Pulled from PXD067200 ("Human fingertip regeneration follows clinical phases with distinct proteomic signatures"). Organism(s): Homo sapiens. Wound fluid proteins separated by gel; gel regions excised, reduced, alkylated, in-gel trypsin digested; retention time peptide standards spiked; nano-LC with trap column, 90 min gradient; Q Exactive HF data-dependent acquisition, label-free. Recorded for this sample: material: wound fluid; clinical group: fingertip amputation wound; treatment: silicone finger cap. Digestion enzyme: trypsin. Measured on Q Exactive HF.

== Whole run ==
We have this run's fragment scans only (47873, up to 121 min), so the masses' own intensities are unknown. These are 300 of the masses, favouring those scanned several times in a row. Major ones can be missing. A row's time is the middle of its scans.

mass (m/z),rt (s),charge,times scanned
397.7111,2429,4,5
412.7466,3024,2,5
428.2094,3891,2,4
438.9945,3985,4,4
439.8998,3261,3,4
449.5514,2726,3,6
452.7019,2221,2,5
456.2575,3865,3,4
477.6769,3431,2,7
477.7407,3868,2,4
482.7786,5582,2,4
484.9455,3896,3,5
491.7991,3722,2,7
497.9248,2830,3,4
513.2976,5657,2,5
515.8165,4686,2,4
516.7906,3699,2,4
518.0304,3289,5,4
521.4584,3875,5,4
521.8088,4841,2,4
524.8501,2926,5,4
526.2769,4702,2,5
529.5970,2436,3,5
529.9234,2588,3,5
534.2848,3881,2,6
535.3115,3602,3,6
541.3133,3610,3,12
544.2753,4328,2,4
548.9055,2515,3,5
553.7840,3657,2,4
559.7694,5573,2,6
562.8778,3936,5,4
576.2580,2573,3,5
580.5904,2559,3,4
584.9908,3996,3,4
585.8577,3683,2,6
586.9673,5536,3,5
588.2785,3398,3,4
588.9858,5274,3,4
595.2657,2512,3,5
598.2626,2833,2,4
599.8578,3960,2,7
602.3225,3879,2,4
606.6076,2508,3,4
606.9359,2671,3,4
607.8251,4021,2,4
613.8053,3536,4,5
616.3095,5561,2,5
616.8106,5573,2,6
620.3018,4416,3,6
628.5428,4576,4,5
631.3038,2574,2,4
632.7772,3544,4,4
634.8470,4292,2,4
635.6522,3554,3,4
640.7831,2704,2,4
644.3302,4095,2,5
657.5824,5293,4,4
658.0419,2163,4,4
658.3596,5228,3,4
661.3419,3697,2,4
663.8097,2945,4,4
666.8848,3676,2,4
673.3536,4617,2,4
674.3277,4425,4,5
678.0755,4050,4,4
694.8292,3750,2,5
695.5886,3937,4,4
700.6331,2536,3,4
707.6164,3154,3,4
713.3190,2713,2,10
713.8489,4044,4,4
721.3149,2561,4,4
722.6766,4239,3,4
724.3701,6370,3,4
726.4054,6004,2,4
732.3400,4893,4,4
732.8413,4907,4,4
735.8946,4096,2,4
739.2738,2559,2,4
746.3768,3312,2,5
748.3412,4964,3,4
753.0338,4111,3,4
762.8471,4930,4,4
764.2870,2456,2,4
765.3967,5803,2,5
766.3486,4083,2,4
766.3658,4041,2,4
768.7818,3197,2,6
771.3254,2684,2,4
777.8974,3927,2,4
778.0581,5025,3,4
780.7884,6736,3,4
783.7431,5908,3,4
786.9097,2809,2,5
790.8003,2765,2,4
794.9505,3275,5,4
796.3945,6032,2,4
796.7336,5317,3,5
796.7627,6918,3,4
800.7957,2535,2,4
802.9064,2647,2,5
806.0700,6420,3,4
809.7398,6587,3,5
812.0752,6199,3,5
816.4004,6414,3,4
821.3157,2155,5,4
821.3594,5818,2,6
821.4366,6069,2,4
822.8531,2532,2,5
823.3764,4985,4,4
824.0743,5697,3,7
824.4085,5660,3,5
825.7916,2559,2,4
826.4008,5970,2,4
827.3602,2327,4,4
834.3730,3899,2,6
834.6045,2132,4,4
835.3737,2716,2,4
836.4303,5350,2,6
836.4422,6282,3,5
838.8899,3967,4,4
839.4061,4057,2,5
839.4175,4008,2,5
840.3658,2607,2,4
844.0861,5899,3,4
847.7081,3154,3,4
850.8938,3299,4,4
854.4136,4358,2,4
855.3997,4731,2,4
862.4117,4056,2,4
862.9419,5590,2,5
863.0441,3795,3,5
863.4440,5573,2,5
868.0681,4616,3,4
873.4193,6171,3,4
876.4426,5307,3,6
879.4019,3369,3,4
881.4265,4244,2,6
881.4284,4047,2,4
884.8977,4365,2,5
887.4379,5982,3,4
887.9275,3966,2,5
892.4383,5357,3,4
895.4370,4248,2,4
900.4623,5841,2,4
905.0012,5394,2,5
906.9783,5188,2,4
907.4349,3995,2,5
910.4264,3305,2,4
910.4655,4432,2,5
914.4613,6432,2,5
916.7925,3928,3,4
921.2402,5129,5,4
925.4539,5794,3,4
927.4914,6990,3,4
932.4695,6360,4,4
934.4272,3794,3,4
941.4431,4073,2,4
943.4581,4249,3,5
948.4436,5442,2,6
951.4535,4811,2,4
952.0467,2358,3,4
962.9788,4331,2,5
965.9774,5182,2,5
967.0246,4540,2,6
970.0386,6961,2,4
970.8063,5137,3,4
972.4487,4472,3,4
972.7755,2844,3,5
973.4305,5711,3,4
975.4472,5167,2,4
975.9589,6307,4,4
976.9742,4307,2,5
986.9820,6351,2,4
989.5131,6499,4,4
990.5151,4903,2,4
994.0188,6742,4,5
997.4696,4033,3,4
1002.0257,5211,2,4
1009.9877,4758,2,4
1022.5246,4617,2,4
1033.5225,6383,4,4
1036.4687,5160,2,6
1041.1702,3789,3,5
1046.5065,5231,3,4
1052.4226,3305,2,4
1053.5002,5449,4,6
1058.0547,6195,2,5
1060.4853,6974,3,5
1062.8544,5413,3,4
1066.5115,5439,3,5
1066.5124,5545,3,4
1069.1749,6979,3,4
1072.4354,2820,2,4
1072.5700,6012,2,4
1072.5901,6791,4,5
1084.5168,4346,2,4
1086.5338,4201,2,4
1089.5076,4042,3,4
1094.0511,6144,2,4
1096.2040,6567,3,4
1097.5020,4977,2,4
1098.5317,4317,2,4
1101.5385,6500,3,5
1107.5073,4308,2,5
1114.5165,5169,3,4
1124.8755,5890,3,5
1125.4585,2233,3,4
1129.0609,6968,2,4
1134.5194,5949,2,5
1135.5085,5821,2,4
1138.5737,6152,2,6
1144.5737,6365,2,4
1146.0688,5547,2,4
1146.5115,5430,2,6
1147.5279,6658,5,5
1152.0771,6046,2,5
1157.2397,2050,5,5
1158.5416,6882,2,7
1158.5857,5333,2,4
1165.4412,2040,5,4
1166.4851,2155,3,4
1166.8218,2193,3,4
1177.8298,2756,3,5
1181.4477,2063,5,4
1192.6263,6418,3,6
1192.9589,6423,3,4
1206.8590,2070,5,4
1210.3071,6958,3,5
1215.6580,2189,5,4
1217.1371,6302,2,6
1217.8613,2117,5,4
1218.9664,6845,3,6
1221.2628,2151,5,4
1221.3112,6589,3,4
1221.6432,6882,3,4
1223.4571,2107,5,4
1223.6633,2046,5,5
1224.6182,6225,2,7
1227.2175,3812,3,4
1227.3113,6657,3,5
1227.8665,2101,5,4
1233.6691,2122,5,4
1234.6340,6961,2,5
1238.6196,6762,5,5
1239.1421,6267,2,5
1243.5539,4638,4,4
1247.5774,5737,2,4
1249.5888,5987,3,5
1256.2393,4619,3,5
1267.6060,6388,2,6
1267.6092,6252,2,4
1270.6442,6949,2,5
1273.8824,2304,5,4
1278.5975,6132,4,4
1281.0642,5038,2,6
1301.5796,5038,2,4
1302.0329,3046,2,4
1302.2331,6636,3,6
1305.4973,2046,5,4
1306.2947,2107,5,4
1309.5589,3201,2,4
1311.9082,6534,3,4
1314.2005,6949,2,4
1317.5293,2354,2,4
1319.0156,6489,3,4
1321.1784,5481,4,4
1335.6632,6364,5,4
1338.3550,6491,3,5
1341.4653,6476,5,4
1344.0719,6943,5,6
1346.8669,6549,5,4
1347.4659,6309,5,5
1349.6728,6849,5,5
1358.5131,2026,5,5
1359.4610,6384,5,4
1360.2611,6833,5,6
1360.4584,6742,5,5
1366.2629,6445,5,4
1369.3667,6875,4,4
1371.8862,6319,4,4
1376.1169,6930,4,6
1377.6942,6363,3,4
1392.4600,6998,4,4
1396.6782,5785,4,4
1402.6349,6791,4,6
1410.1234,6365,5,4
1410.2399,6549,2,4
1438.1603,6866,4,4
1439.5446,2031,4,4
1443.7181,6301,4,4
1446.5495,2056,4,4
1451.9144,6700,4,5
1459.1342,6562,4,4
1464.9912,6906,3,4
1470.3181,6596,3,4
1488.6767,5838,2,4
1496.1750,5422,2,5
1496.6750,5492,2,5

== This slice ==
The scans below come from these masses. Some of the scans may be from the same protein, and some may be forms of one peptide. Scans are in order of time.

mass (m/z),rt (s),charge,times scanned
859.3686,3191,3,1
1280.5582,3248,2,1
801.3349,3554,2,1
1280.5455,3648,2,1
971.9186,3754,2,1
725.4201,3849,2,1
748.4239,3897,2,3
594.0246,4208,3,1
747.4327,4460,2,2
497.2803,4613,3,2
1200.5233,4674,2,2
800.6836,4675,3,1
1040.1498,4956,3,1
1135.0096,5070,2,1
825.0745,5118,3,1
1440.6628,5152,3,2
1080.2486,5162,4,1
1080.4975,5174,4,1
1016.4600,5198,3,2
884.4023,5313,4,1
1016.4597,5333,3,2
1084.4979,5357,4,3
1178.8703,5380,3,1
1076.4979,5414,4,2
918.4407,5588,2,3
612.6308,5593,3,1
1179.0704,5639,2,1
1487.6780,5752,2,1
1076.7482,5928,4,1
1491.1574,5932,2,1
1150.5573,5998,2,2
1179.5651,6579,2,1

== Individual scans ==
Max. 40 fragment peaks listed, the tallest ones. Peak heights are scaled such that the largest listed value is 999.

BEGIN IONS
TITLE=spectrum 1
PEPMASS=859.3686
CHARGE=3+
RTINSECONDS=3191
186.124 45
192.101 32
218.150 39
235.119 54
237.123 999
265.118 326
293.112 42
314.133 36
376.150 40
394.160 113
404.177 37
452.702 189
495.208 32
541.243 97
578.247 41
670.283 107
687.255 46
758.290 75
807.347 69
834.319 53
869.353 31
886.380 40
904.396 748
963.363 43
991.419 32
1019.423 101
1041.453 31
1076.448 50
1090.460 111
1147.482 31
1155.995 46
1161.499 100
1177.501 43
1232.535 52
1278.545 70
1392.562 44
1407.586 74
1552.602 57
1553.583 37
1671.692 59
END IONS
Top candidate: TYETTLEK[Carboxymethyl]C[Carbamidomethyl]C[Carbamidomethyl]AAADPHEC[Carbamidomethyl]YAK [40%]; or other [60%]
From: Albumin (ALB, P02768), if the peptide is right
Annotation: 237.123 a(2), 904.396 y(7), 265.118 b(2), 452.702 y(7)++, 394.160 b(3), 1090.460 y(9), 670.283 y(5), 1019.423 y(8), 1161.499 y(10), 541.243 y(4), 758.290 internal-PHEC[Carbamidomethyl]YA, 807.347 y(6), 1552.602 y(13), 235.119 internal-PH, 1232.535 y(11), 687.255 internal-PHEC[Carbamidomethyl]Y, 1392.562 y(12), 293.112 internal-YE, 578.247 b(5)-H2O, 376.150 b(3)-H2O, 886.380 y(7)-H2O, 218.150 y(2), 404.177 y(6)++, 495.208 b(4), 1147.482 y(19)-H2O++

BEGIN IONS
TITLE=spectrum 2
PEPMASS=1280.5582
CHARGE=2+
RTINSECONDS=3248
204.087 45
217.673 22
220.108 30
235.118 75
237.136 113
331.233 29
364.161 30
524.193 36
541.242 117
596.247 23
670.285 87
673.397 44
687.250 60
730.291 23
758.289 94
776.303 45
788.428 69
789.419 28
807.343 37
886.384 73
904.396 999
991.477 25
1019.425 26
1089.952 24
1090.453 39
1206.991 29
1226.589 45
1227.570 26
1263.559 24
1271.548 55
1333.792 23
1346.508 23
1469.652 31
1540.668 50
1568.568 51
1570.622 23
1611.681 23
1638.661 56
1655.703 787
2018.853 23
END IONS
Top candidate: TYETTLEK[Trimethyl]C[Carbamidomethyl]C[Carbamidomethyl]AAADPHEC[Carbamidomethyl]YAK [35%]; or other [65%]
From: Albumin (ALB, P02768), if the peptide is right
Annotation: 904.396 y(7), 541.242 y(4), 758.289 internal-PHEC[Carbamidomethyl]YA, 670.285 y(5), 235.118 internal-PH, 886.384 y(7)-H2O, 687.250 internal-PHEC[Carbamidomethyl]Y, 1271.548 precursor-H2O++, 1090.453 y(9), 807.343 y(6), 524.193 internal-PHEC[Carbamidomethyl], 364.161 internal-PHE, 1019.425 y(8)

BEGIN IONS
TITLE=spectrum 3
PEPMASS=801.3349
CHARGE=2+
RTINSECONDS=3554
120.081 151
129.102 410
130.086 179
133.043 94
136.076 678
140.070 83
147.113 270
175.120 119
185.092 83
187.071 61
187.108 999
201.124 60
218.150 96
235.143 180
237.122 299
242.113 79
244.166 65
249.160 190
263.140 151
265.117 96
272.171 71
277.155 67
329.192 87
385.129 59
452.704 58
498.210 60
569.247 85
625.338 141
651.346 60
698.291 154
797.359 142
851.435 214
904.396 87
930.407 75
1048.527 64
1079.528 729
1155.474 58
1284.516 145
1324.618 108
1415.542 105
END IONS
Top candidate: SHC[Carbamidomethyl]IAEVENDEMPA [99%]
From: Albumin (ALB, P02768)
Annotation: 187.108 y(2), 698.291 b(6), 1284.516 b(11), 797.359 b(7), 1415.542 b(12), 133.043 imm. C(cam), 569.247 b(5), 498.210 b(4), 385.129 b(3), 1155.474 b(10)

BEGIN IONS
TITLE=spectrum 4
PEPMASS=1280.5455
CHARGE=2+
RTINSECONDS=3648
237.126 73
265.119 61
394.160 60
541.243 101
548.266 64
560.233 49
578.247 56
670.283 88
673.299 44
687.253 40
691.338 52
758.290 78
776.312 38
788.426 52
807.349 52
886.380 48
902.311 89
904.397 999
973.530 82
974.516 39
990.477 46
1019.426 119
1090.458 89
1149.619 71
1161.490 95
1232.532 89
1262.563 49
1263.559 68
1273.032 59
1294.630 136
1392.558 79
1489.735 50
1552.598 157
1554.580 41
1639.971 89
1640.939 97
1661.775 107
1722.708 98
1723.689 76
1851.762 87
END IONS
Top candidate: TYETTLEK[Acetyl]C[Carbamidomethyl]C[Carbamidomethyl]AAADPHEC[Carbamidomethyl]YAK [90%]
From: Albumin (ALB, P02768)
Annotation: 904.397 y(7), 1552.598 y(13), 1019.426 y(8), 541.243 y(4), 1722.708 y(14), 1161.490 y(10), 1232.532 y(11), 1090.458 y(9), 670.283 y(5), 1851.762 y(15), 1392.558 y(12), 758.290 internal-PHEC[Carbamidomethyl]YA, 237.126 a(2), 265.119 b(2), 394.160 b(3), 578.247 b(5)-H2O, 691.338 b(6)-H2O, 807.349 y(6), 886.380 y(7)-H2O, 990.477 b(8)-H2O, 687.253 internal-PHEC[Carbamidomethyl]Y

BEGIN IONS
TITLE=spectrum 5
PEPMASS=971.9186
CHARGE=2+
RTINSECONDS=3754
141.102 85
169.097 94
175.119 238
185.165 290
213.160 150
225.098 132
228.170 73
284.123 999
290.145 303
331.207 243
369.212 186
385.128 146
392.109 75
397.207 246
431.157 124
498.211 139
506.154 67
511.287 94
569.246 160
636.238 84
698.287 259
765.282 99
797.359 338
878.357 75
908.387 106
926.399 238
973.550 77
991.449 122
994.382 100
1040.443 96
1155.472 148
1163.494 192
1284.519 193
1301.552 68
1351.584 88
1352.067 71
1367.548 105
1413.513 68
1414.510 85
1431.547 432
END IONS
Relative to scan 3, this peptide measures about 341.17 Da heavier. The peaks in common include scan 3's b(3), b(4), b(5), b(6), b(7), b(10) and b(11).
Top candidate: SHC[Carbamidomethyl]IAEVENDEM[Oxidation]PADLP [90%]
From: Albumin (ALB, P02768)
Annotation: 284.123 internal-PAD, 1431.547 b(12), 797.359 b(7), 698.287 b(6), 397.207 y(4)-H2O, 926.399 b(8), 1284.519 b(11), 569.246 b(5), 1155.472 b(10), 385.128 b(3), 498.211 b(4), 225.098 b(2), 431.157 internal-M[Oxidation]PAD, 908.387 b(8)-H2O, 1367.548 b(12)-CH4SO, 1040.443 b(9), 169.097 internal-PA, 1414.510 b(12)-NH3, 141.102 internal-PA-CO, 392.109 internal-DEM[Oxidation], 506.154 internal-NDEM[Oxidation]

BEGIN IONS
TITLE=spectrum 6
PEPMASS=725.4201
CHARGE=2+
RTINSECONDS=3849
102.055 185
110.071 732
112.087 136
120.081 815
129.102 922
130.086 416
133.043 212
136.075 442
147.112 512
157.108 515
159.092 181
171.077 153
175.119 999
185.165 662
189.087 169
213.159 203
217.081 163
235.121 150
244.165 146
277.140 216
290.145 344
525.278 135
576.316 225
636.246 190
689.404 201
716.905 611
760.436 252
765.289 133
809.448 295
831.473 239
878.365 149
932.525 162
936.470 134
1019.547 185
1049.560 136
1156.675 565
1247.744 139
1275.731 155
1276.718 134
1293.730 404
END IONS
Top candidate: RHPD[Dehydrated]YSVVLLLR [30%]; or RHPDYS[Dehydrated]VVLLLR [5%]; or other [65%]
Too few site-determining ions to place the modification firmly.
From: Albumin (ALB, P02768), if the peptide is right
Annotation under the best match: 175.119 y(1), 110.071 imm. H, 716.905 precursor-NH3++, 1156.675 y(10), 157.108 y(1)-H2O, 136.075 imm. Y, 1293.730 y(11), 277.140 b(2)-NH3, 1275.731 b(11), 112.087 imm. R-NH3, 1049.560 b(9), 525.278 b(9)++, 1276.718 y(11)-NH3, 936.470 b(8)

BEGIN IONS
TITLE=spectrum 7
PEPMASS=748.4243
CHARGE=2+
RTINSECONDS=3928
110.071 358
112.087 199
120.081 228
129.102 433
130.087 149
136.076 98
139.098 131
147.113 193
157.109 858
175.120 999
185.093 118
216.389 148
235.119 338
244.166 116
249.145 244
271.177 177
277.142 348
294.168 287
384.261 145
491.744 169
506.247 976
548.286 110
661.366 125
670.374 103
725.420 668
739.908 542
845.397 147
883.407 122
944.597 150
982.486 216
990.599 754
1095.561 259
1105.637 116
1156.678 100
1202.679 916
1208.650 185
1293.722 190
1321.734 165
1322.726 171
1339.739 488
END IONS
Top candidate: RHPDYS[Formyl]VVLLLR [85%]; or other [15%]
From: Albumin (ALB, P02768)
Annotation: 175.120 y(1), 506.247 b(4), 1202.679 y(10), 157.109 y(1)-H2O, 990.599 y(8), 739.908 precursor-NH3++, 1339.739 y(11), 110.071 imm. H, 277.142 b(2)-NH3, 235.119 internal-HP, 294.168 b(2), 1095.561 b(9), 982.486 b(8), 112.087 imm. R-NH3, 1208.650 b(10), 271.177 y(2)-NH3, 1322.726 y(11)-NH3, 491.744 b(8)++, 1321.734 b(11), 384.261 y(3)-NH3, 661.366 b(11)++, 883.407 b(7), 1105.637 y(9), 548.286 b(9)++, 670.374 y(11)++, 136.076 imm. Y

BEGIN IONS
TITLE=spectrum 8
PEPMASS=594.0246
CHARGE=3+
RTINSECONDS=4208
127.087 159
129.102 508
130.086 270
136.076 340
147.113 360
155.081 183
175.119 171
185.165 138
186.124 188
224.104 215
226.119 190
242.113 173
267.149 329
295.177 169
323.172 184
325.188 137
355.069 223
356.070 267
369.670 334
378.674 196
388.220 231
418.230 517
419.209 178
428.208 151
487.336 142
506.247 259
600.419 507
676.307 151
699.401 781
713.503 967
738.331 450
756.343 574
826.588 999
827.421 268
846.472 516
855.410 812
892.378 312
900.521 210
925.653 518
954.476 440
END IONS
Top candidate: RHPDYSVVLLLRLAK [99%]
From: Albumin (ALB, P02768)
Annotation: 826.588 y(7), 713.503 y(6), 855.410 b(7), 756.343 b(6), 925.653 y(8), 129.102 y(1)-H2O, 600.419 y(5), 738.331 b(6)-H2O, 954.476 b(8), 147.113 y(1), 136.076 imm. Y, 369.670 b(6)-H2O++, 130.086 y(1)-NH3, 827.421 a(7), 506.247 b(4), 378.674 b(6)++, 428.208 b(7)++, 487.336 y(4)
Likely interfering peptide: GPSVFPLAPSSK (2+, m/z 593.83): 155.081 b(2), 242.113 b(3), 418.230 y(4), 699.401 y(7), 846.472 y(8)

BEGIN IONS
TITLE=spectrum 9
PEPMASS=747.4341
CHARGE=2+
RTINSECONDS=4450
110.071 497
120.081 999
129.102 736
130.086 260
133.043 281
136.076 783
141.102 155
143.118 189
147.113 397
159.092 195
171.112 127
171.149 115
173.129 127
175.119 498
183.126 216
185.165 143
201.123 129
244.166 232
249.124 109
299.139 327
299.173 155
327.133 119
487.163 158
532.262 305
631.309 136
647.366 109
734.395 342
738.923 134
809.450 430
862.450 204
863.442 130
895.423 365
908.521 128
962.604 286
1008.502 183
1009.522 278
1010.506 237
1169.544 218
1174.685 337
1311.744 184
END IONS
Top candidate: [Delta:H(2)C(2)]-RHPDYSVVLLLR [40%]; or other [60%]
From: Albumin (ALB, P02768), if the peptide is right
Annotation: 136.076 imm. Y, 175.119 y(1), 110.071 imm. H, 1174.685 y(10), 532.262 b(4), 962.604 y(8), 183.126 b(1), 1311.744 y(11), 738.923 precursor-NH3++, 647.366 y(11)-H2O++

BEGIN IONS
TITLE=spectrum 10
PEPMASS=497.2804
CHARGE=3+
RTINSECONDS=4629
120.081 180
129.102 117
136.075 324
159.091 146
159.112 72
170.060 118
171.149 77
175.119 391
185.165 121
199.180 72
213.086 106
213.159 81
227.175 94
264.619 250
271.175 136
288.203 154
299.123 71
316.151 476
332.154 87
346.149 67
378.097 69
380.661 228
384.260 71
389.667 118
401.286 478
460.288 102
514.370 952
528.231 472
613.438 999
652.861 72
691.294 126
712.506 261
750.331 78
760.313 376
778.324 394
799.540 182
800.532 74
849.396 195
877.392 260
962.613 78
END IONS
Top candidate: RHPDYSVVLLLR + a sodium ion in place of a proton (+21.982 Da) (site open) [90%]
From: Albumin (ALB, P02768)
Annotation: 613.438 y(5), 514.370 y(4), 401.286 y(3), 528.231 b(4), 778.324 b(6), 175.119 y(1), 760.313 b(6)-H2O, 136.075 imm. Y, 712.506 y(6), 877.392 b(7), 264.619 b(4)++, 380.661 b(6)-H2O++, 849.396 a(7), 799.540 y(7), 288.203 y(2), 271.175 y(2)-NH3, 691.294 b(5), 185.165 internal-VL-CO, 389.667 b(6)++, 227.175 internal-LL, 213.159 internal-VL, 962.613 y(8), 750.331 a(6), 199.180 internal-LL-CO, 384.260 y(3)-NH3, 346.149 b(5)++

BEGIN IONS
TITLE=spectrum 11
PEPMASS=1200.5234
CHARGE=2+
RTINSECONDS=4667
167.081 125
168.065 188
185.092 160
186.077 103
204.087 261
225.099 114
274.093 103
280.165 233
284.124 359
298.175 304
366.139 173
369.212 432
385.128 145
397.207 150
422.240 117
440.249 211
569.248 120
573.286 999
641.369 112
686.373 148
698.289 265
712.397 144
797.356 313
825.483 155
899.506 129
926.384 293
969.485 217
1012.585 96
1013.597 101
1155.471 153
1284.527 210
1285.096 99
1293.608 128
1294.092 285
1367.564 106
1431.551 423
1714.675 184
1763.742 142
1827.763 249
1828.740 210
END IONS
Against scan 5, this peptide measures about 457.21 Da heavier. The peaks in common include that scan's b(2), b(3), b(5), b(6), b(7), b(10), b(11) and b(12).
Top candidate: SHC[Carbamidomethyl]IAEVENDEM[Oxidation]PADLPSLAAD [90%]
From: Albumin (ALB, P02768)
Annotation: 573.286 y(6), 369.212 internal-PSLA, 1431.551 b(12), 284.124 internal-PAD, 797.356 b(7), 298.175 internal-LPS, 698.289 b(6), 1827.763 b(16), 280.165 internal-LPS-H2O, 969.485 y(10), 440.249 internal-PSLAA, 1284.527 b(11), 1714.675 b(15), 185.092 internal-PS, 1155.471 b(10), 397.207 internal-PADL, 686.373 y(7), 385.128 b(3), 1763.742 b(16)-CH4SO, 167.081 internal-PS-H2O, 569.248 b(5), 225.099 b(2)

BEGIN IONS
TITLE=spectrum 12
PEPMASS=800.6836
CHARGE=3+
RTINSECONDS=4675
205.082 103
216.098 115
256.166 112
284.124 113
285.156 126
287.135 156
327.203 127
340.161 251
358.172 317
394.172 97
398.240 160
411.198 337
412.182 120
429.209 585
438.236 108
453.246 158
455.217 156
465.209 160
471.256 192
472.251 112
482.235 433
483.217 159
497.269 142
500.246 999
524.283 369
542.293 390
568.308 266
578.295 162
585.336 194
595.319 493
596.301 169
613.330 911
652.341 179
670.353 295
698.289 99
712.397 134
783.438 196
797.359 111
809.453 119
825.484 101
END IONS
Top candidate: SHC[Carbamidomethyl]IAEVENDEM[Oxidation]PADLPSLAAD [40%]; or other [60%]
From: Albumin (ALB, P02768), if the peptide is right
Annotation: 797.359 b(7), 205.082 y(2), 698.289 b(6)

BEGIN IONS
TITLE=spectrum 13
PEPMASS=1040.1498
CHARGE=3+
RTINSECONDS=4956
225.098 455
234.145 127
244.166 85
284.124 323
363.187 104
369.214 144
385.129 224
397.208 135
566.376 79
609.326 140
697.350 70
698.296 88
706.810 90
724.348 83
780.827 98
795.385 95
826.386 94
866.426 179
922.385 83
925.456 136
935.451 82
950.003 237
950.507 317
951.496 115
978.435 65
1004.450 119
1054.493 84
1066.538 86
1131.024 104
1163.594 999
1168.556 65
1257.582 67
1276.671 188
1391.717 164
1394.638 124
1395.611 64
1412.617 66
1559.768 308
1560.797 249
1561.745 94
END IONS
Top candidate: KSHC[Carbamidomethyl]IAEVENDEM[Oxidation]PADLPSLAADFVESK [95%]; or KSHC[Carbamidomethyl]IAEVENDEMP[Oxidation]ADLPSLAADFVESK [5%]
Too few site-determining ions to place the modification firmly.
From: Albumin (ALB, P02768)
Annotation under the best match: 1163.594 y(11), 225.098 internal-SH, 284.124 internal-PAD, 1559.768 y(15), 385.129 internal-SHC[Carbamidomethyl], 1276.671 y(12), 866.426 y(8), 1391.717 y(13), 369.214 internal-PSLA, 609.326 y(5), 925.456 b(8), 397.208 internal-PADL, 234.145 y(2), 363.187 y(3), 795.385 y(7), 826.386 b(7), 706.810 b(12)++, 698.296 b(12)-NH3++, 1066.538 y(10), 1054.493 b(9), 724.348 y(6), 697.350 b(6), 1412.617 b(12), 1168.556 b(10), 978.435 b(17)++, 1395.611 b(12)-NH3

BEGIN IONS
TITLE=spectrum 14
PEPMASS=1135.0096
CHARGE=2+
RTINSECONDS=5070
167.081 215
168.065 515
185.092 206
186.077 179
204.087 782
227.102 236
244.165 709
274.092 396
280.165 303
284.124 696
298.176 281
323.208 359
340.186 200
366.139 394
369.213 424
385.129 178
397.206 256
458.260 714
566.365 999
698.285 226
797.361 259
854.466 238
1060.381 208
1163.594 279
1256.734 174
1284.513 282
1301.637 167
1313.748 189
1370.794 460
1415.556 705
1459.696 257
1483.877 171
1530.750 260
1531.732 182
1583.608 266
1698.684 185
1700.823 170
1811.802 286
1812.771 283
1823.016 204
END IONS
Against scan 3, this peptide measures about 667.35 Da heavier. Recurring here: scan 3's b(3), b(6), b(7), b(11) and b(12). Moved by the same mass: scan 3's y(2) to 854.466 (y(9) here).
Top candidate: SHC[Carbamidomethyl]IAEVENDEMPADLPSLAA [90%]
From: Albumin (ALB, P02768)
Annotation: 458.260 y(5), 1415.556 b(12), 284.124 internal-PAD, 369.213 internal-PSLA, 280.165 internal-LPS-H2O, 1284.513 b(11), 298.176 internal-LPS, 797.361 b(7), 397.206 internal-PADL, 854.466 y(9), 698.285 b(6), 1698.684 b(15), 385.129 b(3)

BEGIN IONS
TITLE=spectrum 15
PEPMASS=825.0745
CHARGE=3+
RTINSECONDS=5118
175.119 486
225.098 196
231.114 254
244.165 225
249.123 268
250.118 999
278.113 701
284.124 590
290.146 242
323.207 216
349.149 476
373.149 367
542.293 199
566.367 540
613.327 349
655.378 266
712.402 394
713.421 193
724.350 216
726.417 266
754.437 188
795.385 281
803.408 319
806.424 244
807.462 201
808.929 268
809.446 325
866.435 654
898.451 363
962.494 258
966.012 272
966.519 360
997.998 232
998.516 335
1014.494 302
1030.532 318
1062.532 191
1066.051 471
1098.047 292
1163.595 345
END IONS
Top candidate: NYAEAKDVFLGM[Oxidation]FLYEYARR as its M+1 isotope [90%]
From: Albumin (ALB, P02768)
Annotation: 250.118 a(2), 278.113 b(2), 175.119 y(1), 349.149 b(3), 1066.051 y(18)-CH4SO++, 898.451 y(14)++, 966.519 y(16)-CH4SO++ isotope, 803.408 precursor-CH4SO+++, 1030.532 y(17)-CH4SO++, 1098.047 y(18)++, 966.012 y(16)-CH4SO++, 962.494 y(15)++, 997.998 y(16)++, 1062.532 y(17)++

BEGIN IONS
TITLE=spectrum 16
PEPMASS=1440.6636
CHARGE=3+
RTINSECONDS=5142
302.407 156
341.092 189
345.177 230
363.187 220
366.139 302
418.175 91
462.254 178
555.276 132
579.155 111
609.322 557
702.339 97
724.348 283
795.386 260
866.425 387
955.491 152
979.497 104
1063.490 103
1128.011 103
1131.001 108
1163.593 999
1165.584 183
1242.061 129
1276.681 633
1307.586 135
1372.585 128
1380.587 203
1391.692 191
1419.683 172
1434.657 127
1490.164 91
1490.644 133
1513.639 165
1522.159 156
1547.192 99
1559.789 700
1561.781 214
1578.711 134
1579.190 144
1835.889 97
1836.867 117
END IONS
Top candidate: EC[Carbamidomethyl]C[Carbamidomethyl]EKPLLEK[Carbamyl]SHC[Carbamidomethyl]IAEVENDEM[Oxidation]PADLPSLAADFVESK [20%]; or EC[Carbamidomethyl]C[Carbamidomethyl]EK[Carbamyl]PLLEKSHC[Carbamidomethyl]IAEVENDEM[Oxidation]PADLPSLAADFVESK [10%]; or other [70%]
Too few site-determining ions to place the modification firmly.
From: Albumin (ALB, P02768), if the peptide is right
Annotation under the best match: 1163.593 y(11), 1559.789 y(15), 1276.681 y(12), 609.322 y(5), 866.425 y(8), 724.348 y(6), 795.386 y(7), 345.177 y(3)-H2O, 363.187 y(3), 1391.692 y(13), 462.254 y(4), 1513.639 b(25)-H2O++, 1579.190 b(26)++, 555.276 internal-PSLAAD, 1372.585 b(22)-NH3++, 1434.657 precursor-H2O+++, 579.155 b(4), 979.497 y(9), 1835.889 y(17), 418.175 internal-C[Carbamidomethyl]EK

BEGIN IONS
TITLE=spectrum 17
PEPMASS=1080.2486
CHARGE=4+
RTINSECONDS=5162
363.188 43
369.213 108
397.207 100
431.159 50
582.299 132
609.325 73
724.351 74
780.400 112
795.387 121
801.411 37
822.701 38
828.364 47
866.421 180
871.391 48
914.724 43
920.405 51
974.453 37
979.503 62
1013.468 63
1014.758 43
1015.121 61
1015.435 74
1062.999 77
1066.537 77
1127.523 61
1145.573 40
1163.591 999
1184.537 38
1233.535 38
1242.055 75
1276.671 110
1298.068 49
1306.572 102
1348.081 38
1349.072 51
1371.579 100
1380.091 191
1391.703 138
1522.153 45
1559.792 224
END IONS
Top candidate: not identified

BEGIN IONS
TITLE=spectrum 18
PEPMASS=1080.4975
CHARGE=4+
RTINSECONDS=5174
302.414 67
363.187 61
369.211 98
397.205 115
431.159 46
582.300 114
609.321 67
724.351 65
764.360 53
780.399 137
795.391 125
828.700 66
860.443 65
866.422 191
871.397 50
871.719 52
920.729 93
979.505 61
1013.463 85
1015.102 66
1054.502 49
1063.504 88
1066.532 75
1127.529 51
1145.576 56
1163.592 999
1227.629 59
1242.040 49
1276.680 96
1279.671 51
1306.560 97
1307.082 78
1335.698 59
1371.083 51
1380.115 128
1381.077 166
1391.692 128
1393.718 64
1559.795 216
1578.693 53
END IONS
Top candidate: [Acetyl]-EC[Carbamidomethyl]C[Carbamidomethyl]EKPLLEKSHC[Carbamidomethyl]IAEVENDEM[Oxidation]PADLPSLAADFVESK [20%]; or EC[Carbamidomethyl]C[Carbamidomethyl]EKPLLEK[Acetyl]SHC[Carbamidomethyl]IAEVENDEM[Oxidation]PADLPSLAADFVESK [5%]; or EC[Carbamidomethyl]C[Carbamidomethyl]EK[Acetyl]PLLEKSHC[Carbamidomethyl]IAEVENDEM[Oxidation]PADLPSLAADFVESK [5%]; or other [70%]
Too few site-determining ions to place the modification firmly.
From: Albumin (ALB, P02768), if the peptide is right
Annotation under the best match: 1163.592 y(11), 1559.795 y(15), 866.422 y(8), 780.399 y(15)++, 1391.692 y(13), 795.391 y(7), 397.205 internal-PADL, 582.300 y(11)++, 369.211 internal-PSLA, 1276.680 y(12), 920.729 b(22)+++, 1063.504 b(17)++, 1307.082 b(21)++, 1066.532 y(10), 609.321 y(5), 1015.102 b(25)+++, 828.700 b(20)+++, 724.351 y(6), 363.187 y(3), 979.505 y(9), 1145.576 y(11)-H2O, 1578.693 b(26)++, 871.719 b(21)+++, 1054.502 b(17)-H2O++, 431.159 internal-M[Oxidation]PAD

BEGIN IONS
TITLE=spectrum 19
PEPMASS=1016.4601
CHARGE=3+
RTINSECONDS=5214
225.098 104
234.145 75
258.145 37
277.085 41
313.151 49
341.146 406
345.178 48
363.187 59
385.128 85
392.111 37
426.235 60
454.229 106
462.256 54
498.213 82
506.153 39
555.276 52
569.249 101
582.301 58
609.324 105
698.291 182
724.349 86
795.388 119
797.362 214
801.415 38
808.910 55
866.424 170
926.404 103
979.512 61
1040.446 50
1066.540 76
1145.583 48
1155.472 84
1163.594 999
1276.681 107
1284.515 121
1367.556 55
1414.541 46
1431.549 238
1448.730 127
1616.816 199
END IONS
Compared with scan 13, this peptide measures about 71.07 Da lighter. The peaks in common include scan 13's y(3), y(5), y(6), y(7), y(8), y(10), y(11) and y(12).
Top candidate: SHC[Carbamidomethyl]IAEVENDEM[Oxidation]PAD[Carbamidomethyl]LPSLAADFVESK [90%]
From: Albumin (ALB, P02768)
Annotation: 1163.594 y(11), 341.146 internal-PAD[Carbamidomethyl], 1431.549 b(12), 797.362 b(7), 1616.816 y(15), 698.291 b(6), 866.424 y(8), 1448.730 y(13), 1284.515 b(11), 795.388 y(7), 1276.681 y(12), 454.229 internal-PAD[Carbamidomethyl]L, 609.324 y(5), 225.098 b(2), 926.404 b(8), 569.249 b(5), 724.349 y(6), 385.128 b(3), 1155.472 b(10), 498.213 b(4), 1066.540 y(10), 234.145 y(2), 979.512 y(9), 363.187 y(3), 582.301 y(11)++, 808.910 y(15)++, 1367.556 b(12)-CH4SO, 462.256 y(4), 555.276 internal-PSLAAD, 1040.446 b(9), 1145.583 y(11)-H2O, 345.178 y(3)-H2O, 277.085 internal-EM[Oxidation], 506.153 internal-NDEM[Oxidation], 392.111 internal-DEM[Oxidation]

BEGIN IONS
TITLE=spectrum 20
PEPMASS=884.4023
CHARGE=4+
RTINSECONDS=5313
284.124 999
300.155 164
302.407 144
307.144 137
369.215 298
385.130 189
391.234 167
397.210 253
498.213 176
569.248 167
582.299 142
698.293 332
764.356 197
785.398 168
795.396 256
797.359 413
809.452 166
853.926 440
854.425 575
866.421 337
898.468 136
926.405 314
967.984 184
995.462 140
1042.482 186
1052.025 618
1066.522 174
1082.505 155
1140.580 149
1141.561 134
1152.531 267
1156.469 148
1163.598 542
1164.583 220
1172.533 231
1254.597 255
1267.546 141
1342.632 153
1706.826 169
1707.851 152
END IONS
Top candidate: not identified

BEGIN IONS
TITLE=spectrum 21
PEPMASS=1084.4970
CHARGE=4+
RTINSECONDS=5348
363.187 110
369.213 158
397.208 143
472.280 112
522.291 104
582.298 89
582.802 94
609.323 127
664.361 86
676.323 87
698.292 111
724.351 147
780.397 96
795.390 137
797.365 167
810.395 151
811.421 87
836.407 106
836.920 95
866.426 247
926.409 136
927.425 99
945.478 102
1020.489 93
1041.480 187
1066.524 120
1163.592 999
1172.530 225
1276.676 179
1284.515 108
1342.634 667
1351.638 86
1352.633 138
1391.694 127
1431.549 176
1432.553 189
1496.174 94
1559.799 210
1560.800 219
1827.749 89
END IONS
Top candidate: EC[Carbamidomethyl]C[Carbamidomethyl]EK[Carboxymethyl]PLLEKSHC[Carbamidomethyl]IAEVENDEM[Oxidation]PADLPSLAADFVESK [15%]; or EC[Carbamidomethyl]C[Carbamidomethyl]EKPLLEK[Carboxymethyl]SHC[Carbamidomethyl]IAEVENDEM[Oxidation]PADLPSLAADFVESK [15%]; or other [70%]
Too few site-determining ions to place the modification firmly.
From: Albumin (ALB, P02768), if the peptide is right
Annotation under the best match: 1163.592 y(11), 866.426 y(8), 1560.800 y(15) isotope, 1559.799 y(15), 1276.676 y(12), 369.213 internal-PSLA, 724.351 y(6), 397.208 internal-PADL, 795.390 y(7), 609.323 y(5), 1391.694 y(13), 1066.524 y(10), 363.187 y(3), 780.397 y(15)++, 582.802 y(11)++ isotope, 582.298 y(11)++

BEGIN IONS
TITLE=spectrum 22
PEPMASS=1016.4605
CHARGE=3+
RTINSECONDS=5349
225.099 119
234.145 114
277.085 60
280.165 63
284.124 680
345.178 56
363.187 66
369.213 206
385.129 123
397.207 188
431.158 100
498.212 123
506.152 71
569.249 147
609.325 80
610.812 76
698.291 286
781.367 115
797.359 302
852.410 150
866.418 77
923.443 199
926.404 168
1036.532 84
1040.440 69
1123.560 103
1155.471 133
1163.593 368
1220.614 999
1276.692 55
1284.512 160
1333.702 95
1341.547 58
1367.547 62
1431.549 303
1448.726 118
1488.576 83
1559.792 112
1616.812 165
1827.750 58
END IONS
The same precursor as scan 19, but 2 min later. A modification may sit on another residue here, which would move the fragments between the two sites. Recurring here: that scan's b(10), b(11), b(12), y(2), y(3), y(5), y(13) and y(15).
Top candidate: SHC[Carbamidomethyl]IAEVENDEM[Oxidation]PADLPSLAAD[Carbamidomethyl]FVESK [75%]; or other [25%]
From: Albumin (ALB, P02768), if the peptide is right
Annotation: 1220.614 y(11), 284.124 internal-PAD, 1431.549 b(12), 797.359 b(7), 698.291 b(6), 369.213 internal-PSLA, 923.443 y(8), 397.207 internal-PADL, 926.404 b(8), 1616.812 y(15), 1284.512 b(11), 852.410 y(7), 569.249 b(5), 1155.471 b(10), 385.129 b(3), 498.212 b(4), 225.099 b(2), 1448.726 y(13), 781.367 y(6), 234.145 y(2), 1123.560 y(10), 431.158 internal-M[Oxidation]PAD, 1333.702 y(12), 1036.532 y(9), 609.325 y(5), 610.812 y(11)++, 506.152 internal-NDEM[Oxidation], 1040.440 b(9), 363.187 y(3), 1367.547 b(12)-CH4SO, 277.085 internal-EM[Oxidation], 1827.750 b(16), 345.178 y(3)-H2O

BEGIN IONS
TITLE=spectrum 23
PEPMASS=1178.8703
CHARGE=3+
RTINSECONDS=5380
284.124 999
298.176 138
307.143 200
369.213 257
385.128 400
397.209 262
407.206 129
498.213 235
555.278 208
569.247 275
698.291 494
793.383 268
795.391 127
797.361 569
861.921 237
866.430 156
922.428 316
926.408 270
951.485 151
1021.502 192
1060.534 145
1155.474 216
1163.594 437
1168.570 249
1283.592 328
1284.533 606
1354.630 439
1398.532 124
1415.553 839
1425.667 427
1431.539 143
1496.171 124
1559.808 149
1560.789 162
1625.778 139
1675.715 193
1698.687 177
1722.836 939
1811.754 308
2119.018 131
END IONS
Top candidate: SHC[Carbamidomethyl]IAEVENDEMPADLPSLAADFVESK[Carboxymethyl]DVC[Carbamidomethyl]K [35%]; or other [65%]
From: Albumin (ALB, P02768), if the peptide is right
Annotation: 284.124 internal-PAD, 1415.553 b(12), 797.361 b(7), 698.291 b(6), 385.128 b(3), 1811.754 b(16), 569.247 b(5), 926.408 b(8), 397.209 internal-PADL, 369.213 internal-PSLA, 498.213 b(4), 1155.474 b(10), 555.278 internal-PSLAAD, 307.143 y(2), 1698.687 b(15), 298.176 internal-LPS, 1398.532 b(12)-NH3

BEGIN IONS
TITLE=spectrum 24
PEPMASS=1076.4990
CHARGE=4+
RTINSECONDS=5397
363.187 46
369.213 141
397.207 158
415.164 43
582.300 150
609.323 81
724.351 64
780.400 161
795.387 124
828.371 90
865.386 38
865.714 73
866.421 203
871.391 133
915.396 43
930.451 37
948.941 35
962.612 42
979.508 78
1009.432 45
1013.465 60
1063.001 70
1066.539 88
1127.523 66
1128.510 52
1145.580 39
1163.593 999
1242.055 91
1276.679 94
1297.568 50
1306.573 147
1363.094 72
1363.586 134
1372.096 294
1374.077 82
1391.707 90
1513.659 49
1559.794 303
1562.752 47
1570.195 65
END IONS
Top candidate: [Acetyl]-EC[Carbamidomethyl]C[Carbamidomethyl]EKPLLEKSHC[Carbamidomethyl]IAEVENDEMPADLPSLAADFVESK [30%]; or other [70%]
From: Albumin (ALB, P02768), if the peptide is right
Annotation: 1163.593 y(11), 1559.794 y(15), 866.421 y(8), 780.400 y(15)++, 397.207 internal-PADL, 582.300 y(11)++, 369.213 internal-PSLA, 1363.586 b(22)-H2O++, 795.387 y(7), 1276.679 y(12), 1391.707 y(13), 1066.539 y(10), 609.323 y(5), 979.508 y(9), 724.351 y(6), 363.187 y(3), 415.164 internal-MPAD, 915.396 b(22)+++, 1145.580 y(11)-H2O

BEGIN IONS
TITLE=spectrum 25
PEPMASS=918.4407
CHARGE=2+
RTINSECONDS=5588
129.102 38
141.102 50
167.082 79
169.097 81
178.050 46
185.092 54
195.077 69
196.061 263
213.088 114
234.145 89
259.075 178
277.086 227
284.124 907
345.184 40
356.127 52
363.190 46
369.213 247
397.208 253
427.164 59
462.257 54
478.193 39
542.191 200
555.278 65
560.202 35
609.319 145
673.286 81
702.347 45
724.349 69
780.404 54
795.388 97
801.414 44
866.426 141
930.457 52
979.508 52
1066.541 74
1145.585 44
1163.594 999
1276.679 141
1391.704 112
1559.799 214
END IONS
Compared with scan 19, this peptide measures about 1211.49 Da lighter. Shared peaks include scan 19's y(5), y(6), y(7), y(8), y(9), y(10), y(11) and y(12).
Top candidate: EM[Oxidation]PADLPSLAADFVESK [99%]
From: Albumin (ALB, P02768)
Annotation: 1163.594 y(11), 284.124 internal-PAD, 397.208 internal-PADL, 369.213 internal-PSLA, 277.086 b(2), 1559.799 y(15), 542.191 b(5)-H2O, 259.075 b(2)-H2O, 609.319 y(5), 1276.679 y(12), 866.426 y(8), 213.088 b(2)-CH4SO, 1391.704 y(13), 795.388 y(7), 234.145 y(2), 673.286 b(6), 169.097 internal-PA, 167.082 internal-PS-H2O, 1066.541 y(10), 724.349 y(6), 555.278 internal-PSLAAD, 427.164 b(4)-H2O, 780.404 y(15)++, 462.257 y(4), 185.092 internal-PS, 979.508 y(9), 356.127 b(3)-H2O, 141.102 internal-PA-CO, 363.190 y(3), 1145.585 y(11)-H2O, 129.102 y(1)-H2O, 560.202 b(5)

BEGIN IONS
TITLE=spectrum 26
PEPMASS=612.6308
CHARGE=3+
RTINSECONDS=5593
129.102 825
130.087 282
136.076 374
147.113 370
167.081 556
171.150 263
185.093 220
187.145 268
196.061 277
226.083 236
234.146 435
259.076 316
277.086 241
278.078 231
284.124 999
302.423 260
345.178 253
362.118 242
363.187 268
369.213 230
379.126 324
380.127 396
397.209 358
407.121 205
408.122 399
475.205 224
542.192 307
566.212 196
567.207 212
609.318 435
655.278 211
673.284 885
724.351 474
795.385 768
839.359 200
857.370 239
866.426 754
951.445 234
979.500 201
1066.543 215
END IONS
The same neutral mass as scan 25, in a different charge state and at about the same time. Recurring here: scan 25's y(2), y(3), y(5), y(6), y(7), y(8), y(9) and y(10).
Top candidate: EM[Oxidation]PADLPSLAADFVESK [99%]
From: Albumin (ALB, P02768)
Annotation: 284.124 internal-PAD, 673.284 b(6), 129.102 y(1)-H2O, 795.385 y(7), 866.426 y(8), 167.081 internal-PS-H2O, 724.351 y(6), 609.318 y(5), 234.146 y(2), 147.113 y(1), 397.209 internal-PADL, 259.076 b(2)-H2O, 542.192 b(5)-H2O, 130.087 y(1)-NH3, 363.187 y(3), 345.178 y(3)-H2O, 277.086 b(2), 857.370 b(8), 369.213 internal-PSLA, 185.093 internal-PS, 1066.543 y(10), 655.278 b(6)-H2O, 979.500 y(9), 839.359 b(8)-H2O

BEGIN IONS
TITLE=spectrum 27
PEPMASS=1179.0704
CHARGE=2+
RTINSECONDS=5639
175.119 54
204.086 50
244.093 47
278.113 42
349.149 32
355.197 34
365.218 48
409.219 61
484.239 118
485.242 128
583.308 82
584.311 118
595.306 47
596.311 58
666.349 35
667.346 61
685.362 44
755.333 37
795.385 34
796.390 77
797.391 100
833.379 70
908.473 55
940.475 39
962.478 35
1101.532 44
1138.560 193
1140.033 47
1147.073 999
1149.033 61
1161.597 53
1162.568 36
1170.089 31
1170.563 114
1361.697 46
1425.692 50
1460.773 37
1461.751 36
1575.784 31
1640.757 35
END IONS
Top candidate: NYAEAKDVFLGM[Carbamidomethyl]FLYEYAR [15%]; or NYAEAK[Carbamidomethyl]DVFLGMFLYEYAR [10%]; or NYAEAKD[Carbamidomethyl]VFLGMFLYEYAR [5%]; or NYAEAKDVFLGMFLYE[Carbamidomethyl]YAR [5%]; or other [65%]
Too few site-determining ions to place the modification firmly.
From: Albumin (ALB, P02768), if the peptide is right
Annotation under the best match: 1170.563 precursor-NH3++, 409.219 y(3), 175.119 y(1), 278.113 b(2), 940.475 y(15)++, 349.149 b(3)

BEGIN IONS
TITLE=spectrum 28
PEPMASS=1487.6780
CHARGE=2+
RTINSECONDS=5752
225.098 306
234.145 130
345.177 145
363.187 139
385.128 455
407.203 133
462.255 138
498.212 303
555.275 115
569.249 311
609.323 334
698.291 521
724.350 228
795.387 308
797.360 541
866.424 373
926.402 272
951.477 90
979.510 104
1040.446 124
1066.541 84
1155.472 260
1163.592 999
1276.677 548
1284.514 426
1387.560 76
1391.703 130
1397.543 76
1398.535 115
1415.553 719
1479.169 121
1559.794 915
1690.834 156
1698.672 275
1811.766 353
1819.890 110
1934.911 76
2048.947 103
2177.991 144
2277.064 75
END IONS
Compared with scan 19, the neutral mass is about 73.02 Da lighter. Shared peaks include that scan's y(5), y(6), y(7), y(8), y(9), y(10), y(11) and y(12).
Top candidate: SHC[Carbamidomethyl]IAEVENDEMPADLPSLAADFVESK [99%]
From: Albumin (ALB, P02768)
Annotation: 1163.592 y(11), 1559.794 y(15), 1415.553 b(12), 1276.677 y(12), 797.360 b(7), 698.291 b(6), 385.128 b(3), 1284.514 b(11), 866.424 y(8), 1811.766 b(16), 609.323 y(5), 569.249 b(5), 795.387 y(7), 225.098 b(2), 498.212 b(4), 1698.672 b(15), 926.402 b(8), 1155.472 b(10), 724.350 y(6), 1690.834 y(16), 345.177 y(3)-H2O, 2177.991 y(20), 363.187 y(3), 462.255 y(4), 1391.703 y(13), 234.145 y(2), 1040.446 b(9), 1479.169 precursor-NH3++, 1398.535 b(12)-NH3, 555.275 internal-PSLAAD, 1819.890 y(17), 979.510 y(9), 2048.947 y(19), 1066.541 y(10), 1934.911 y(18), 1397.543 b(12)-H2O, 1387.560 a(12), 2277.064 y(21)

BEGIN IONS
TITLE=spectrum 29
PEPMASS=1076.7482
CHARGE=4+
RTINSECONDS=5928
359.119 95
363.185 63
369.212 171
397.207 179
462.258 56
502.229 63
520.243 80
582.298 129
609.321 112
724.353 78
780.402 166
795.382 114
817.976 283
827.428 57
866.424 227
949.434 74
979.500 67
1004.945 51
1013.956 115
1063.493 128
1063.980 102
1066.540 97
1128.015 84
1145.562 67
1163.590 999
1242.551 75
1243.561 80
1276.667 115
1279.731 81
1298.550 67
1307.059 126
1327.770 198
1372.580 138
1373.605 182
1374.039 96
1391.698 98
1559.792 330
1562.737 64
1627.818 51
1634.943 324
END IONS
Top candidate: [Carbamyl]-EC[Carbamidomethyl]C[Carbamidomethyl]EKPLLEKSHC[Carbamidomethyl]IAEVENDEMPADLPSLAADFVESK [20%]; or EC[Carbamidomethyl]C[Carbamidomethyl]EKPLLEK[Carbamyl]SHC[Carbamidomethyl]IAEVENDEMPADLPSLAADFVESK [5%]; or EC[Carbamidomethyl]C[Carbamidomethyl]EK[Carbamyl]PLLEKSHC[Carbamidomethyl]IAEVENDEMPADLPSLAADFVESK [5%]; or other [70%]
Too few site-determining ions to place the modification firmly.
From: Albumin (ALB, P02768), if the peptide is right
Annotation under the best match: 1163.590 y(11), 1559.792 y(15), 866.424 y(8), 397.207 internal-PADL, 369.212 internal-PSLA, 780.402 y(15)++, 582.298 y(11)++, 1276.667 y(12), 795.382 y(7), 609.321 y(5), 1063.980 b(17)++, 1391.698 y(13), 1066.540 y(10), 359.119 internal-END, 724.353 y(6), 979.500 y(9), 1298.550 b(21)-H2O++, 1145.562 y(11)-H2O, 363.185 y(3), 462.258 y(4)

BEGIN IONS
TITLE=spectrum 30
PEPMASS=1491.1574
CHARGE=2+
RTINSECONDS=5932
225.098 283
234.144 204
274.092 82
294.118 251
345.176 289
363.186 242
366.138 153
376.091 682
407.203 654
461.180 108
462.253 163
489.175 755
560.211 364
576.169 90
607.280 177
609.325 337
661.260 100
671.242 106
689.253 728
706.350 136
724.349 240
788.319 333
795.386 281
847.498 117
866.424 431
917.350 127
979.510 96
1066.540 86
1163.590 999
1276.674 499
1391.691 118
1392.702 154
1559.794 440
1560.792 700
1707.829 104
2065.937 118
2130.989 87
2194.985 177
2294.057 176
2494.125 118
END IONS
Relative to scan 19, the neutral mass is about 66.06 Da lighter. Shared peaks include that scan's y(5), y(6), y(7), y(8), y(9), y(10), y(11) and y(12).
Top candidate: SHC[Trioxidation]IAEVENDEM[Oxidation]PADLPSLAADFVESK [90%]
From: Albumin (ALB, P02768)
Annotation: 1163.590 y(11), 489.175 b(4), 689.253 b(6), 1560.792 y(15) isotope, 376.091 b(3), 1276.674 y(12), 1559.794 y(15), 866.424 y(8), 560.211 b(5), 609.325 y(5), 788.319 b(7), 345.176 y(3)-H2O, 225.098 b(2), 795.386 y(7), 363.186 y(3), 724.349 y(6), 234.144 y(2), 462.253 y(4), 1392.702 y(13) isotope, 1391.691 y(13), 461.180 a(4), 671.242 b(6)-H2O, 661.260 a(6), 979.510 y(9), 1066.540 y(10)

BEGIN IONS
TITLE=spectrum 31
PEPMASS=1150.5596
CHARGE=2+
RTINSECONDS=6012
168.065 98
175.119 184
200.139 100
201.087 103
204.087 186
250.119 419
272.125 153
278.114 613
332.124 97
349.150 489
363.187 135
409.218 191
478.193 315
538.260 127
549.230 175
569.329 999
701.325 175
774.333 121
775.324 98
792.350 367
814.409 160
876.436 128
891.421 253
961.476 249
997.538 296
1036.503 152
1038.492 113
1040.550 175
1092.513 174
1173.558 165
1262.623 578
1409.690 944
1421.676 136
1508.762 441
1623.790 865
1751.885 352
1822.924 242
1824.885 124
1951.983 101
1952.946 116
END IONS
Top candidate: NYAEAKDVFLGMFLYEYAR [99%]
From: Albumin (ALB, P02768)
Annotation: 1409.690 y(11), 1623.790 y(13), 278.114 b(2), 1262.623 y(10), 349.150 b(3), 1508.762 y(12), 250.119 a(2), 792.350 b(7), 1751.885 y(14), 478.193 b(4), 891.421 b(8), 961.476 y(7), 1822.924 y(15), 409.218 y(3), 175.119 y(1), 549.230 b(5), 701.325 y(5), 1092.513 y(8), 814.409 y(6), 272.125 internal-AEA, 538.260 y(4), 1038.492 b(9), 201.087 internal-AE, 200.139 internal-AK, 775.324 b(7)-NH3, 332.124 b(3)-NH3

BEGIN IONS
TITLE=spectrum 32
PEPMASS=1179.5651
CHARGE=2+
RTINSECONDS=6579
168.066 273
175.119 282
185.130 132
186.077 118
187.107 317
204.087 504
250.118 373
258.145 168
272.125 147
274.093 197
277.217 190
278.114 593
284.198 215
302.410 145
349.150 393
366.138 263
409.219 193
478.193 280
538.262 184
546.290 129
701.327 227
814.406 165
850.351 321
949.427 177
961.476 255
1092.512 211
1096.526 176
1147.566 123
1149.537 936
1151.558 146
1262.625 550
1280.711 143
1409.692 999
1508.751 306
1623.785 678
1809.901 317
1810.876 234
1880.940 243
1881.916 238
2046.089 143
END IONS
Against scan 31, this peptide measures about 58.01 Da heavier. The peaks in common include scan 31's y(5), y(6), y(7), y(8), y(10), y(11), y(12) and y(13). Shifted by that mass: scan 31's b(7) to 850.351, b(8) to 949.427, y(14) to 1809.901, y(15) to 1880.940.
Top candidate: NYAEAK[Carboxymethyl]DVFLGMFLYEYAR [75%]; or other [25%]
From: Albumin (ALB, P02768), if the peptide is right
Annotation: 1409.692 y(11), 1149.537 y(9), 1623.785 y(13), 278.114 b(2), 1262.625 y(10), 349.150 b(3), 250.118 a(2), 850.351 b(7), 1809.901 y(14), 1508.751 y(12), 175.119 y(1), 478.193 b(4), 961.476 y(7), 1880.940 y(15), 701.327 y(5), 1092.512 y(8), 409.219 y(3), 538.262 y(4), 949.427 b(8), 258.145 internal-AK[Carboxymethyl], 814.406 y(6), 272.125 internal-AEA

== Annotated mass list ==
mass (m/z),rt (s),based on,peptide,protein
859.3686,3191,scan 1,TYETTLEK[Carboxymethyl]C[Carbamidomethyl]C[Carbamidomethyl]AAADPHEC[Carbamidomethyl]YAK (only a guess),"ALB, if the peptide is right"
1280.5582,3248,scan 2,TYETTLEK[Trimethyl]C[Carbamidomethyl]C[Carbamidomethyl]AAADPHEC[Carbamidomethyl]YAK (only a guess),"ALB, if the peptide is right"
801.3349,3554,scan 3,SHC[Carbamidomethyl]IAEVENDEMPA,ALB
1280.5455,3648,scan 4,TYETTLEK[Acetyl]C[Carbamidomethyl]C[Carbamidomethyl]AAADPHEC[Carbamidomethyl]YAK,ALB
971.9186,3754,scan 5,SHC[Carbamidomethyl]IAEVENDEM[Oxidation]PADLP,ALB
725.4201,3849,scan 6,RHPD[Dehydrated]YSVVLLLR (only a guess),"ALB, if the peptide is right"
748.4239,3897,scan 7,RHPDYS[Formyl]VVLLLR,ALB
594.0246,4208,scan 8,RHPDYSVVLLLRLAK,ALB
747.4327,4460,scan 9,[Delta:H(2)C(2)]-RHPDYSVVLLLR (only a guess),"ALB, if the peptide is right"
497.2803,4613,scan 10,"RHPDYSVVLLLR, carrying a sodium ion in place of a proton (+21.982 Da) at an undetermined site",ALB
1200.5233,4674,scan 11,SHC[Carbamidomethyl]IAEVENDEM[Oxidation]PADLPSLAAD,ALB
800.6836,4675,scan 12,SHC[Carbamidomethyl]IAEVENDEM[Oxidation]PADLPSLAAD (only a guess),"ALB, if the peptide is right"
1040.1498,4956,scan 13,KSHC[Carbamidomethyl]IAEVENDEM[Oxidation]PADLPSLAADFVESK (site uncertain),ALB
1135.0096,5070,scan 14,SHC[Carbamidomethyl]IAEVENDEMPADLPSLAA,ALB
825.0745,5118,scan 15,NYAEAKDVFLGM[Oxidation]FLYEYARR as its M+1 isotope,ALB
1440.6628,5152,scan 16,EC[Carbamidomethyl]C[Carbamidomethyl]EKPLLEK[Carbamyl]SHC[Carbamidomethyl]IAEVENDEM[Oxidation]PADLPSLAADFVESK (only a guess),"ALB, if the peptide is right"
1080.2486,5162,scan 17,unknown,-
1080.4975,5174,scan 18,[Acetyl]-EC[Carbamidomethyl]C[Carbamidomethyl]EKPLLEKSHC[Carbamidomethyl]IAEVENDEM[Oxidation]PADLPSLAADFVESK (only a guess),"ALB, if the peptide is right"
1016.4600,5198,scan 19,SHC[Carbamidomethyl]IAEVENDEM[Oxidation]PAD[Carbamidomethyl]LPSLAADFVESK,ALB
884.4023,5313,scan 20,unknown,-
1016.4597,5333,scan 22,SHC[Carbamidomethyl]IAEVENDEM[Oxidation]PADLPSLAAD[Carbamidomethyl]FVESK (uncertain),"ALB, if the peptide is right"
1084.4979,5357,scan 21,EC[Carbamidomethyl]C[Carbamidomethyl]EK[Carboxymethyl]PLLEKSHC[Carbamidomethyl]IAEVENDEM[Oxidation]PADLPSLAADFVESK (only a guess),"ALB, if the peptide is right"
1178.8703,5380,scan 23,SHC[Carbamidomethyl]IAEVENDEMPADLPSLAADFVESK[Carboxymethyl]DVC[Carbamidomethyl]K (only a guess),"ALB, if the peptide is right"
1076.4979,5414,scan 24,[Acetyl]-EC[Carbamidomethyl]C[Carbamidomethyl]EKPLLEKSHC[Carbamidomethyl]IAEVENDEMPADLPSLAADFVESK (only a guess),"ALB, if the peptide is right"
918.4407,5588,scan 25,EM[Oxidation]PADLPSLAADFVESK,ALB
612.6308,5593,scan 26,EM[Oxidation]PADLPSLAADFVESK,ALB
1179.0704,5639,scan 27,NYAEAKDVFLGM[Carbamidomethyl]FLYEYAR (only a guess),"ALB, if the peptide is right"
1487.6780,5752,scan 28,SHC[Carbamidomethyl]IAEVENDEMPADLPSLAADFVESK,ALB
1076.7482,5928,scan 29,[Carbamyl]-EC[Carbamidomethyl]C[Carbamidomethyl]EKPLLEKSHC[Carbamidomethyl]IAEVENDEMPADLPSLAADFVESK (only a guess),"ALB, if the peptide is right"
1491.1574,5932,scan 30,SHC[Trioxidation]IAEVENDEM[Oxidation]PADLPSLAADFVESK,ALB
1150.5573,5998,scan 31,NYAEAKDVFLGMFLYEYAR,ALB
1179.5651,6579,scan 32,NYAEAK[Carboxymethyl]DVFLGMFLYEYAR (uncertain),"ALB, if the peptide is right"

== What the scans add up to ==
- Scans 3, 4, 5, 7, 8, 10, 11, 13, 14, 15, 19, 25, 26, 28, 30 and 31: 12 peptides of Albumin (ALB, P02768). These scans cover residues 310-337 and 342-396 of its 609 residues. Scans 1, 2, 6, 9, 12, 16, 18, 21, 22, 23, 24, 27, 29 and 32 may belong here too.